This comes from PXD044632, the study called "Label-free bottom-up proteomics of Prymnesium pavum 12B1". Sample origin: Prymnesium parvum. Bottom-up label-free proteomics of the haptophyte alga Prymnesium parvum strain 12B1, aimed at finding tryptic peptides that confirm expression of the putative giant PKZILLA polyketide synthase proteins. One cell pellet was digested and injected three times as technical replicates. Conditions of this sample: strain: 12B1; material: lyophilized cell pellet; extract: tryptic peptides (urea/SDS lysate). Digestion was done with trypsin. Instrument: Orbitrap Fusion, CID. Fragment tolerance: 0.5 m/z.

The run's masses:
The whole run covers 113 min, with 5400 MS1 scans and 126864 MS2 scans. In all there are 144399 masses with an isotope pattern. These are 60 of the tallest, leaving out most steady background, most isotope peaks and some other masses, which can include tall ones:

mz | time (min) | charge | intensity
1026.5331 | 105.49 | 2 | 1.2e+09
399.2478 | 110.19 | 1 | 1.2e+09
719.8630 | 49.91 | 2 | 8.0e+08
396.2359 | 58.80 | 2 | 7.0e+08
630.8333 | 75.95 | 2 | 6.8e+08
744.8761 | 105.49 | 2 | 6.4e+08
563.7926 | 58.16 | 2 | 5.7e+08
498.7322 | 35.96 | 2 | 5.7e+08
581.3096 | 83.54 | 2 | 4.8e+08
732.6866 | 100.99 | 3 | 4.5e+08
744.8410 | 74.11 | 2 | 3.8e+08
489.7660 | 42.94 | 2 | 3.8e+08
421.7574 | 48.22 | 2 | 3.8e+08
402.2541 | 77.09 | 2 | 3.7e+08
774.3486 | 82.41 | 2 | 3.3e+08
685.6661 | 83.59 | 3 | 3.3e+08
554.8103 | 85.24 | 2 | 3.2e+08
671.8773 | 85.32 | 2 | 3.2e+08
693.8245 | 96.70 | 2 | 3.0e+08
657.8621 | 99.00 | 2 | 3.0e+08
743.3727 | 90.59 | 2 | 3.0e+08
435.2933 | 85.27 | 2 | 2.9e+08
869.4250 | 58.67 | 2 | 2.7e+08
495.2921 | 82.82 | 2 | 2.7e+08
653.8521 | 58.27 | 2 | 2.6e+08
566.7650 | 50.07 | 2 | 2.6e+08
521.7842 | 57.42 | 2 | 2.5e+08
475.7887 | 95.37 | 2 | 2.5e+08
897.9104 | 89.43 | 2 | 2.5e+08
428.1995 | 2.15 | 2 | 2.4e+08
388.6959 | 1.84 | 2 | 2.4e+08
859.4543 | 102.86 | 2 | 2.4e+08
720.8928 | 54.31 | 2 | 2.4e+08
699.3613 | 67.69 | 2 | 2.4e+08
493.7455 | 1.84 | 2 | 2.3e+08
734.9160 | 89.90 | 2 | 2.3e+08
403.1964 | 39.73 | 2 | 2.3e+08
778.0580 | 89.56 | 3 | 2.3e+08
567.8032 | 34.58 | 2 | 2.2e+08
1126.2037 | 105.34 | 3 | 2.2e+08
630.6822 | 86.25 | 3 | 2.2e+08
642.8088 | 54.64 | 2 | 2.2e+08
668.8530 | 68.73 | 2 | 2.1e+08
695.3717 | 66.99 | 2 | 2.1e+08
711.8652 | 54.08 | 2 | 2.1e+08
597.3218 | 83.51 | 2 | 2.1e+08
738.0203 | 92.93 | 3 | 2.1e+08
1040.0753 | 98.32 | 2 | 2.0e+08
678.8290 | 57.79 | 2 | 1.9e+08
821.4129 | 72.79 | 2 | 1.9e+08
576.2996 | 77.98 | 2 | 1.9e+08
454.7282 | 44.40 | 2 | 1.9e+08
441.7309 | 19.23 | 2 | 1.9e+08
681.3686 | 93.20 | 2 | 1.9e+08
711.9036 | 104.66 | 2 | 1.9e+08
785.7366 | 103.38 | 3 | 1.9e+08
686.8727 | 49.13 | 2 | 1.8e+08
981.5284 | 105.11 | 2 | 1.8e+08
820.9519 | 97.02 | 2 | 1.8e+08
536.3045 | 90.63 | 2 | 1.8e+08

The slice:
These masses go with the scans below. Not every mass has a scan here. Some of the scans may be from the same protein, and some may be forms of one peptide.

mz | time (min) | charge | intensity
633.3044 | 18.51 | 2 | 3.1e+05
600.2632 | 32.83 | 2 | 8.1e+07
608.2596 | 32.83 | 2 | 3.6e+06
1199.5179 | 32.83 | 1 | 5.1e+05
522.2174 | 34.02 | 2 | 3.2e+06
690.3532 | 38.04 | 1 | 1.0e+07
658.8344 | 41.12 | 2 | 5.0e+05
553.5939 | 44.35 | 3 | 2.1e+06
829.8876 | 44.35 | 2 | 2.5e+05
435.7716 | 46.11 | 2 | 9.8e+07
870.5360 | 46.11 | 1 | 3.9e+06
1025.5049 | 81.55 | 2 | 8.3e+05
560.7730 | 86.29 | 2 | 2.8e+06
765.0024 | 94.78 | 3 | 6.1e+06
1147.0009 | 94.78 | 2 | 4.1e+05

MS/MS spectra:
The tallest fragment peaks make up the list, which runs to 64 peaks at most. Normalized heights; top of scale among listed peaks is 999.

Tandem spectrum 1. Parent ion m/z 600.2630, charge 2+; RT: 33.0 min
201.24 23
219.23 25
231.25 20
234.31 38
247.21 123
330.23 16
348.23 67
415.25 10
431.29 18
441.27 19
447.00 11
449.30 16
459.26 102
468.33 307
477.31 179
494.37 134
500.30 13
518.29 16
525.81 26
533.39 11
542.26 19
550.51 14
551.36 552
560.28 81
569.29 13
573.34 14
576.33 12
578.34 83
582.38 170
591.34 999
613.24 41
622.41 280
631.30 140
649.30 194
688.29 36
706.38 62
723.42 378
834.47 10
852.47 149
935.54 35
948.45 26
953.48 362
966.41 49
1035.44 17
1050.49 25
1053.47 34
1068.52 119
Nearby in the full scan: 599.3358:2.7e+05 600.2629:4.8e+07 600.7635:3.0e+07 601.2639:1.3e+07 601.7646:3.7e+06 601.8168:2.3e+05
Fragment matches: {"234.31": "y2 +SK", "494.37": "y4 +PY", "551.36": "y5 +G", "622.41": "y6 +A", "723.42": "y7 +T", "852.47": "y8 +E", "953.48": "y9 +T", "1068.52": "y10 +D", "247.21": "b2 +MD", "348.23": "b3 +T", "578.34": "b5 +ET", "649.30": "b6 +A", "966.41": "b9 +GPY", "1053.47": "b10 +S", "533.39": "y5-H2O", "935.54": "y9-H2O", "468.33": "y9-H2O^2", "1050.49": "y10-H2O", "525.81": "y10-H2O^2", "330.23": "b3-H2O", "459.26": "b4-H2O", "560.28": "b5-H2O", "631.30": "b6-H2O", "688.29": "b7-H2O", "948.45": "b9-H2O", "1035.44": "b10-H2O", "219.23": "a2", "591.34": "precursor-H2O^2"}
What it could be:
1. MDTETAGPYSK, near certain
Source protein: Tr-type G domain-containing protein (AB1Y20_019518, A0AB34JRC3)

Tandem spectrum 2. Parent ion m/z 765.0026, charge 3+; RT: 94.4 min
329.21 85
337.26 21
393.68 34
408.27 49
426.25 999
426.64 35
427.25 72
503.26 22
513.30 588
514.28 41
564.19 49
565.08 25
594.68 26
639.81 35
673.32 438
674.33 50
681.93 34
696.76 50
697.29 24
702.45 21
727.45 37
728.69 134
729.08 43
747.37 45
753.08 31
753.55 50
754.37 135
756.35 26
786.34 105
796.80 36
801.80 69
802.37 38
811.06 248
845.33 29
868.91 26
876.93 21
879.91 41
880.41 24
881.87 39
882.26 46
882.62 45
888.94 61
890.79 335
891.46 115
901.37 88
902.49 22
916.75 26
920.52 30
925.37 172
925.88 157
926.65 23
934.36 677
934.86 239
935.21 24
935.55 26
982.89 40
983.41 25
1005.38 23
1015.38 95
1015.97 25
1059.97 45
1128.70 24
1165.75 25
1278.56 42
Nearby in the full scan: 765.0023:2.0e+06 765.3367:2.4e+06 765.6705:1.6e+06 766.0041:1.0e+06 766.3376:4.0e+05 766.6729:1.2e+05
Fragment matches: {"329.21": "y3 +PGR", "426.25": "y4 +P", "513.30": "y5 +S", "673.32": "y6 +C[+57.0215]", "786.34": "y7 +L", "901.37": "y8 +D", "1015.38": "y9 +N", "1128.70": "y10 +L", "702.45": "y12^2 +DC[+57.0215]", "727.45": "b6", "1005.38": "b8 +YD", "1278.56": "b10 +C[+57.0215]L", "639.81": "b10^2", "754.37": "b12^2 +ND", "811.06": "b13^2 +L", "934.36": "b15^2 +C[+57.0215]S", "982.89": "b16^2 +P", "1059.97": "b18^2 +PG", "408.27": "y4-H2O", "925.37": "b15-H2O^2", "890.79": "b14^2 or y15^2", "514.28": "y5 13C", "674.33": "y6 13C", "902.49": "y8 13C"}
What it could be:
1. M[+15.9949]HIDTLYDC[+57.0215]LNDLC[+57.0215]SPPGR, near certain
Source protein: Tr-type G domain-containing protein (AB1Y20_019518, A0AB34JRC3)

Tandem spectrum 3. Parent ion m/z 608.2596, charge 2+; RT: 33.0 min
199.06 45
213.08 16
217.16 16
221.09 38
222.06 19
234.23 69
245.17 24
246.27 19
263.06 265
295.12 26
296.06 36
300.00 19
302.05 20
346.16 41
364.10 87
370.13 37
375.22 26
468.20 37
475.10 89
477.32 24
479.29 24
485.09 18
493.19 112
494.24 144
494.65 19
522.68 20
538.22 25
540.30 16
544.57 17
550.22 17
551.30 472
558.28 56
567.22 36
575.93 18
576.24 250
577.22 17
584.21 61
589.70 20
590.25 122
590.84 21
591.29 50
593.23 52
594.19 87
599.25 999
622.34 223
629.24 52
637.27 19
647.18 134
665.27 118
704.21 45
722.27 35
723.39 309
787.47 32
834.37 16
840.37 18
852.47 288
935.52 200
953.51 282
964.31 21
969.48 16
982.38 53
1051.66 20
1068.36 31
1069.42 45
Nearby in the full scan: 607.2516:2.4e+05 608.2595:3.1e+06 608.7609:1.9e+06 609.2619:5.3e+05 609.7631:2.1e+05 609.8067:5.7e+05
Compared with scan 1, the neutral mass is about 15.99 Da heavier. Recurring here: scan 1's y2, y4, y5, y6, y7, y8, y9 and y10. Shifted by that mass: that scan's b2 to 263.06, b3 to 364.10, b5 to 594.19, b6 to 665.27, b9 to 982.38.
Fragment matches: {"234.23": "y2 +SK", "494.24": "y4 +PY", "551.30": "y5 +G", "622.34": "y6 +A", "723.39": "y7 +T", "852.47": "y8 +E", "953.51": "y9 +T", "1068.36": "y10 +D", "263.06": "b2 +M[+15.9949]D", "364.10": "b3 +T", "493.19": "b4 +E", "594.19": "b5 +T", "665.27": "b6 +A", "722.27": "b7 +G", "982.38": "b9 +PY", "1069.42": "b10 +S", "935.52": "y9-H2O", "245.17": "b2-H2O", "346.16": "b3-H2O", "475.10": "b4-H2O", "576.24": "b5-H2O", "647.18": "b6-H2O", "704.21": "b7-H2O", "964.31": "b9-H2O", "599.25": "precursor-H2O^2", "577.22": "b5-H2O 13C"}
What it could be:
1. M[+15.9949]DTETAGPYSK, near certain
Source protein: Tr-type G domain-containing protein (AB1Y20_019518, A0AB34JRC3)

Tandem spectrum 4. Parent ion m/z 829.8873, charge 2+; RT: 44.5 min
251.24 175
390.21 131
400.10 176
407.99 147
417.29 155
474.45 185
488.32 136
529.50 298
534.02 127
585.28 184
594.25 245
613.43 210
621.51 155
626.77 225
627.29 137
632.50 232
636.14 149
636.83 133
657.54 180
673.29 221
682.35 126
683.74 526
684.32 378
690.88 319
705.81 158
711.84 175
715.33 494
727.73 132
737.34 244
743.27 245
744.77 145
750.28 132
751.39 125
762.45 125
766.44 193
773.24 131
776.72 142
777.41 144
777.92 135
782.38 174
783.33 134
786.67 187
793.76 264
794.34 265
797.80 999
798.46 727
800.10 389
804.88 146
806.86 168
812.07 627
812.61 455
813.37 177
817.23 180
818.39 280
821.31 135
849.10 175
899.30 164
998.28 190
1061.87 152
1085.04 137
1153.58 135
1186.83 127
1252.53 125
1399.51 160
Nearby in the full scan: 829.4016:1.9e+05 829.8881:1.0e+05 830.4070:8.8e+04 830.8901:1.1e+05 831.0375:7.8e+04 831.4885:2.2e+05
Fragment matches: {"762.45": "y6", "690.88": "y12^2", "407.99": "b3 +YDE", "750.28": "b7", "1399.51": "b12", "390.21": "b3-H2O", "251.24": "a2"}
What it could be:
1. YDEVGGEM[+15.9949]KNM[+15.9949]LIK, very likely
Source protein: Tr-type G domain-containing protein (AB1Y20_019518, A0AB34JRC3)

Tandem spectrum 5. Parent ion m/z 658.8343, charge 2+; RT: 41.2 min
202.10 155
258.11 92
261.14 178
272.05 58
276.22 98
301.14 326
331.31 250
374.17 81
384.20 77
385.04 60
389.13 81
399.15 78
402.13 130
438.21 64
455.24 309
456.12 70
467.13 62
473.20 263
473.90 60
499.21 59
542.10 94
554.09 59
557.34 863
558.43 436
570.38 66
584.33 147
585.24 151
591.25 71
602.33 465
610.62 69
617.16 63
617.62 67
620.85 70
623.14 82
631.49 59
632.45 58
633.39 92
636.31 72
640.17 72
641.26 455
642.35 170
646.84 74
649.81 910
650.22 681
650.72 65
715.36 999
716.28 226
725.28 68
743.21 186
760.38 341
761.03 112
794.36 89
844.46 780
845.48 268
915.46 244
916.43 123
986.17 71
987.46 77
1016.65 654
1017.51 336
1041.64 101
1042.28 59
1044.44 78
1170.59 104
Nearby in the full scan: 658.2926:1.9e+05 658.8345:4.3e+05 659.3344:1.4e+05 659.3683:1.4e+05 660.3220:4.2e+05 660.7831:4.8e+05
Fragment matches: {"276.22": "y2 +EK", "389.13": "y3 +L", "557.34": "y5 +PA", "715.36": "y7 +GT", "844.46": "y8 +E", "915.46": "y9 +A", "1016.65": "y10 +T", "202.10": "b2 +SN", "301.14": "b3 +V", "402.13": "b4 +T", "473.20": "b5 +A", "602.33": "b6 +E", "760.38": "b8 +GT", "1041.64": "b11 +PAL", "1170.59": "b12 +E", "258.11": "y2-H2O", "384.20": "b4-H2O", "455.24": "b5-H2O", "584.33": "b6-H2O", "585.24": "b6-NH3", "641.26": "b7-H2O", "374.17": "a4", "649.81": "precursor-H2O^2", "642.35": "b7-H2O 13C", "716.28": "y7 13C", "845.48": "y8 13C", "916.43": "y9 13C", "1017.51": "y10 13C"}
What it could be:
1. SNVTAEGTPALEK, near certain
Source protein: Centrosomal protein of 19 kDa (AB1Y20_022520, A0AB34JI83)

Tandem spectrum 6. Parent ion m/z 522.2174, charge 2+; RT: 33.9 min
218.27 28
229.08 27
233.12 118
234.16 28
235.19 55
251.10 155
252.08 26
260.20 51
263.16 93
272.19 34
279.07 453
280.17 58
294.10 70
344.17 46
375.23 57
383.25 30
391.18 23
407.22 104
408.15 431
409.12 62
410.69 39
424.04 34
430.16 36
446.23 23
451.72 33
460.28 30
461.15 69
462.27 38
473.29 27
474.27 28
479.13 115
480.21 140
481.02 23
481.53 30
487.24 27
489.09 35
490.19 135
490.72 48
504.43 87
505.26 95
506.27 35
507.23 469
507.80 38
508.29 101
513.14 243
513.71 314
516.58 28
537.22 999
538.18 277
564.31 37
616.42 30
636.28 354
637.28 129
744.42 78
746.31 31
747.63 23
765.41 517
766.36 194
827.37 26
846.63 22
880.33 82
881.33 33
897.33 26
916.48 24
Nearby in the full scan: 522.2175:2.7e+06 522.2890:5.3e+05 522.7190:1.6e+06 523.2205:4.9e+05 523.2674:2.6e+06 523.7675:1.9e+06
Fragment matches: {"294.10": "y2 +M[+15.9949]K", "480.21": "y4 +GE", "537.22": "y5 +G", "636.28": "y6 +V", "765.41": "y7 +E", "880.33": "y8 +D", "279.07": "b2 +YD", "408.15": "b3 +E", "507.23": "b4 +V", "564.31": "b5 +G", "897.33": "b8 +GEM[+15.9949]", "489.09": "b4-H2O", "251.10": "a2", "513.14": "precursor-H2O^2", "409.12": "b3 13C", "481.02": "y4 13C", "538.18": "y5 13C", "637.28": "y6 13C", "766.36": "y7 13C", "881.33": "y8 13C"}
What it could be:
1. YDEVGGEM[+15.9949]K, near certain
Source protein: Tr-type G domain-containing protein (AB1Y20_019518, A0AB34JRC3)

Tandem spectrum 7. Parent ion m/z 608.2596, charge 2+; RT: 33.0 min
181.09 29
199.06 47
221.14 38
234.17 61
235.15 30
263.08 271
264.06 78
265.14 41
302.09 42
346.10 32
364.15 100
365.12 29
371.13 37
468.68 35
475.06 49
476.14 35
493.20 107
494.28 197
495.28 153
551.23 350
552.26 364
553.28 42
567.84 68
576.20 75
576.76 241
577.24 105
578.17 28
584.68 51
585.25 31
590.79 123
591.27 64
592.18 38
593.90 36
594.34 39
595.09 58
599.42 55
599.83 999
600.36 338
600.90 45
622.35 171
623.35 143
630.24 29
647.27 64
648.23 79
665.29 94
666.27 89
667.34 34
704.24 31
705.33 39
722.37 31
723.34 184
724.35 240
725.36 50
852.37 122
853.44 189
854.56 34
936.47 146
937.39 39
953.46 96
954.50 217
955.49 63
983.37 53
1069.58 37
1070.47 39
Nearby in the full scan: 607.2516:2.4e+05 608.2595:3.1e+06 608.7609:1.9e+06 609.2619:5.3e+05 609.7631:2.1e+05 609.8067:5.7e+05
Same precursor as scan 3 and at about the same time. The peaks in common include that scan's b7, y2, y4, y5, y6, y7, y8 and y9.
Fragment matches: {"234.17": "y2 +SK", "494.28": "y4 +PY", "551.23": "y5 +G", "622.35": "y6 +A", "723.34": "y7 +T", "852.37": "y8 +E", "953.46": "y9 +T", "263.08": "b2 +M[+15.9949]D", "364.15": "b3 +T", "493.20": "b4 +E", "594.34": "b5 +T", "665.29": "b6 +A", "722.37": "b7 +G", "705.33": "y7-H2O", "936.47": "y9-NH3", "346.10": "b3-H2O", "475.06": "b4-H2O", "576.20": "b5-H2O", "647.27": "b6-H2O", "704.24": "b7-H2O", "365.12": "b3 13C", "937.39": "y9-NH3 13C"}
What it could be:
1. M[+15.9949]DTETAGPYSK, near certain
Source protein: Tr-type G domain-containing protein (AB1Y20_019518, A0AB34JRC3)

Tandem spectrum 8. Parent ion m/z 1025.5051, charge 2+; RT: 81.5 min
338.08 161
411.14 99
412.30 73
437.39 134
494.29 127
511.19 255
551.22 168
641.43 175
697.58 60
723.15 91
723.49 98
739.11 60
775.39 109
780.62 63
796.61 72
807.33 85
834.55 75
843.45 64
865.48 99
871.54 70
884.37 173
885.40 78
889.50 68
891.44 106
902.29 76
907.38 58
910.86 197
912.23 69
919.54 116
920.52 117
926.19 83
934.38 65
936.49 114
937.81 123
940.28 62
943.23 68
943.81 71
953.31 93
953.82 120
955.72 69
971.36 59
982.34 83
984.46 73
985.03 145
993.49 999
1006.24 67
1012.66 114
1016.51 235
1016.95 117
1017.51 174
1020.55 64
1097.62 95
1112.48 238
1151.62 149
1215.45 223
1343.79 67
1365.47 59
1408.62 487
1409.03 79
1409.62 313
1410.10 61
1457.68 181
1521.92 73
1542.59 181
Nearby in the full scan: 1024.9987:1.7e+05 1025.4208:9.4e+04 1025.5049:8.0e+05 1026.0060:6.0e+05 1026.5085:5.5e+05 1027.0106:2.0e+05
Relative to scan 3, this peptide measures about 834.49 Da heavier. The peaks in common include scan 3's y5, y7 and y9. Moved by the same mass: scan 3's b2 to 1097.62 (b10 here).
Fragment matches: {"551.22": "y5", "723.49": "y7 +TA", "953.31": "y9 +TE", "1215.45": "y11 +M[+15.9949]D", "1343.79": "y12 +K", "1457.68": "y13 +N", "338.08": "b3 +[-17.0265]-QLL", "437.39": "b4 +V", "982.34": "b9", "1097.62": "b10 +D", "834.55": "y8-H2O", "936.49": "y9-NH3", "494.29": "y4 or b5", "807.33": "y15^2 or a8", "1016.51": "precursor-H2O^2"}
What it could be:
1. [-17.0265]-QLLVGVNKM[+15.9949]DTETAGPYSK, near certain
Source protein: Tr-type G domain-containing protein (AB1Y20_019518, A0AB34JRC3)

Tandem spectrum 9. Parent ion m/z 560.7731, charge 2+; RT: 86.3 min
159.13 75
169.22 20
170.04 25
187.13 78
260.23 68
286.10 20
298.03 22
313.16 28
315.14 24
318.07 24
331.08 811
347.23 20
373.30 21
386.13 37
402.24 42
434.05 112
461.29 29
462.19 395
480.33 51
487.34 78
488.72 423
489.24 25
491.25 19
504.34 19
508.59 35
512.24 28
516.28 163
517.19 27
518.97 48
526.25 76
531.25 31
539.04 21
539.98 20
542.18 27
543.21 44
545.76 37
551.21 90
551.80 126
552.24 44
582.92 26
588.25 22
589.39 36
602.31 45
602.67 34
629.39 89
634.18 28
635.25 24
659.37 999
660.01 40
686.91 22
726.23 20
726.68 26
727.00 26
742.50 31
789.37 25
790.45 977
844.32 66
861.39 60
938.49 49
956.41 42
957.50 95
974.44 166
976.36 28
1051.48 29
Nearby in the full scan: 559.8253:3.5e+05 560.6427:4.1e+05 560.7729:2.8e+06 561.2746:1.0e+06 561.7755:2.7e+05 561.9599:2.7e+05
Fragment matches: {"260.23": "y2 +LK", "373.30": "y3 +L", "487.34": "y4 +N", "602.31": "y5 +D", "659.37": "y6 +G", "790.45": "y7 +M", "488.72": "y8^2 +W", "331.08": "b3 +SGW", "462.19": "b4 +M", "634.18": "b6 +GD", "861.39": "b8 +NL", "974.44": "b9 +L", "313.16": "b3-H2O", "844.32": "b8-NH3", "956.41": "b9-H2O", "957.50": "b9-NH3", "434.05": "a4", "551.80": "precursor-H2O^2", "159.13": "Imm-W"}
What it could be:
1. SGWMGDNLLK, near certain
Source protein: Tr-type G domain-containing protein (AB1Y20_019518, A0AB34JRC3)

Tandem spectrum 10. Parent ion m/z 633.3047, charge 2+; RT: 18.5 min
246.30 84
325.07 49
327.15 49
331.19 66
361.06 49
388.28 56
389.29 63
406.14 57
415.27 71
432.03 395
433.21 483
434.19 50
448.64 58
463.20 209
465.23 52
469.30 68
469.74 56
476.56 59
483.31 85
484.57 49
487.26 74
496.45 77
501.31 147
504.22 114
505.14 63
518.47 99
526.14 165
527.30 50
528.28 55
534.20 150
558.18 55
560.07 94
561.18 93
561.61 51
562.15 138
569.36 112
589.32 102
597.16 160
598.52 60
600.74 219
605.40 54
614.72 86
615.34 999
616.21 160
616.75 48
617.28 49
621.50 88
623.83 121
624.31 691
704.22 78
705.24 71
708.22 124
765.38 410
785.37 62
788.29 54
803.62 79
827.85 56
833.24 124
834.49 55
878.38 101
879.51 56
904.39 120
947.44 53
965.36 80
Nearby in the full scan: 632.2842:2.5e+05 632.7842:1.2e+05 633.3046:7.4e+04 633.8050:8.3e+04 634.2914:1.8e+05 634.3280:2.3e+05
Fragment matches: {"406.14": "y4", "463.20": "y5 +G", "534.20": "y6 +A", "621.50": "y7 +S", "708.22": "y8 +S", "765.38": "y9 +G", "878.38": "y10 +L", "965.36": "y11 +S", "501.31": "b6", "558.18": "b7 +G", "331.19": "y3-H2O", "947.44": "y11-H2O", "785.37": "b10-H2O", "483.31": "b6-H2O or y11^2", "624.31": "precursor-H2O^2", "879.51": "y10 13C"}
What it could be:
1. AAASSLGSSAGGSSR, near certain
Source protein: Uncharacterized protein (AB1Y20_019624, A0AB34JUW5)

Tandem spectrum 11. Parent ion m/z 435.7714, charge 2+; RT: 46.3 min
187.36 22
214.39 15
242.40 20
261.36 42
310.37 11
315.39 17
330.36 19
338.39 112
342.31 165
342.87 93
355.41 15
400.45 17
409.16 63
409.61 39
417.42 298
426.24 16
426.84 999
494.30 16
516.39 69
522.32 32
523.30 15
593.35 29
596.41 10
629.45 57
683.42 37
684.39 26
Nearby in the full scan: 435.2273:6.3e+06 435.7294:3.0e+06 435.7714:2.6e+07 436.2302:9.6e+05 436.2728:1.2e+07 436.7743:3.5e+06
Fragment matches: {"261.36": "y2 +NK", "417.42": "y4 +GV", "516.39": "y5 +V", "629.45": "y6 +L", "242.40": "b2 +QL", "342.31": "y3-H2O", "338.39": "b3-NH3", "426.84": "precursor-H2O^2"}
What it could be:
1. QLLVGVNK, near certain
Source protein: Tr-type G domain-containing protein (AB1Y20_019518, A0AB34JRC3)

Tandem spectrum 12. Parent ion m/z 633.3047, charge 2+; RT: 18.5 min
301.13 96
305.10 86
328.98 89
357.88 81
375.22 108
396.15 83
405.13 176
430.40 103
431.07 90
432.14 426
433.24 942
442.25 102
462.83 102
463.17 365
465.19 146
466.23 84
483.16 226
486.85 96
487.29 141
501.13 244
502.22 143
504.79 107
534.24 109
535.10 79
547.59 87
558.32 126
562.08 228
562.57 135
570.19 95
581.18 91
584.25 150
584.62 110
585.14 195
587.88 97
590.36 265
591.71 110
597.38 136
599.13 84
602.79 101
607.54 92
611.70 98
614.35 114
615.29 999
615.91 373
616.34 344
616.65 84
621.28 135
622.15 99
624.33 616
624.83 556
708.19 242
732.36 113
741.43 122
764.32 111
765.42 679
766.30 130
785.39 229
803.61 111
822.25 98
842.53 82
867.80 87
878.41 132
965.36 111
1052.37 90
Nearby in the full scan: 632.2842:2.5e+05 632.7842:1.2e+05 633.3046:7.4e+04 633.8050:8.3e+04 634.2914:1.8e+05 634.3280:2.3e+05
Same precursor as scan 10 and at about the same time. Shared peaks include scan 10's b7, y5, y6, y7, y8, y9, y10 and y11.
Fragment matches: {"463.17": "y5", "534.24": "y6 +A", "621.28": "y7 +S", "708.19": "y8 +S", "765.42": "y9 +G", "878.41": "y10 +L", "965.36": "y11 +S", "1052.37": "y12 +S", "301.13": "b4", "501.13": "b6 +SL", "558.32": "b7 +G", "732.36": "b9 +SS", "785.39": "b10-H2O", "483.16": "b6-H2O or y11^2", "624.33": "precursor-H2O^2", "766.30": "y9 13C"}
What it could be:
1. AAASSLGSSAGGSSR, near certain
Source protein: Uncharacterized protein (AB1Y20_019624, A0AB34JUW5)

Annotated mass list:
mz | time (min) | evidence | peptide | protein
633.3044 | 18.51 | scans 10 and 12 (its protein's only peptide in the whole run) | AAASSLGSSAGGSSR | Uncharacterized protein (A0AB34JUW5) (rests on one peptide)
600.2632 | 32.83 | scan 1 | MDTETAGPYSK | Tr-type G domain-containing protein (A0AB34JRC3)
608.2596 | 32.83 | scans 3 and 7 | M[+15.9949]DTETAGPYSK | Tr-type G domain-containing protein (A0AB34JRC3)
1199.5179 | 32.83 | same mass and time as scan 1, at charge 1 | MDTETAGPYSK | Tr-type G domain-containing protein (A0AB34JRC3)
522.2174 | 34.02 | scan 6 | YDEVGGEM[+15.9949]K | Tr-type G domain-containing protein (A0AB34JRC3)
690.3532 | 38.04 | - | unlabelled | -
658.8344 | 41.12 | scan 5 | SNVTAEGTPALEK | Centrosomal protein of 19 kDa (A0AB34JI83)
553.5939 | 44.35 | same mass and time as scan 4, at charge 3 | YDEVGGEM[+15.9949]KNM[+15.9949]LIK | Tr-type G domain-containing protein (A0AB34JRC3)
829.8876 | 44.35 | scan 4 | YDEVGGEM[+15.9949]KNM[+15.9949]LIK | Tr-type G domain-containing protein (A0AB34JRC3)
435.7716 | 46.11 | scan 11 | QLLVGVNK | Tr-type G domain-containing protein (A0AB34JRC3)
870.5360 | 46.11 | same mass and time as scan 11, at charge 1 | QLLVGVNK | Tr-type G domain-containing protein (A0AB34JRC3)
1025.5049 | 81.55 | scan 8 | [-17.0265]-QLLVGVNKM[+15.9949]DTETAGPYSK | Tr-type G domain-containing protein (A0AB34JRC3)
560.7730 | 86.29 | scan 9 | SGWMGDNLLK | Tr-type G domain-containing protein (A0AB34JRC3)
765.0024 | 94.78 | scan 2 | M[+15.9949]HIDTLYDC[+57.0215]LNDLC[+57.0215]SPPGR | Tr-type G domain-containing protein (A0AB34JRC3)
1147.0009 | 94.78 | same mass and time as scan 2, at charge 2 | M[+15.9949]HIDTLYDC[+57.0215]LNDLC[+57.0215]SPPGR | Tr-type G domain-containing protein (A0AB34JRC3)

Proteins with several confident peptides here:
- Scans 1, 2, 3, 4, 6, 7, 8, 9 and 11: 7 peptides of Tr-type G domain-containing protein (AB1Y20_019518, A0AB34JRC3). These scans cover residues 156-174, 177-190, 208-217 and 237-255 of its 478 residues.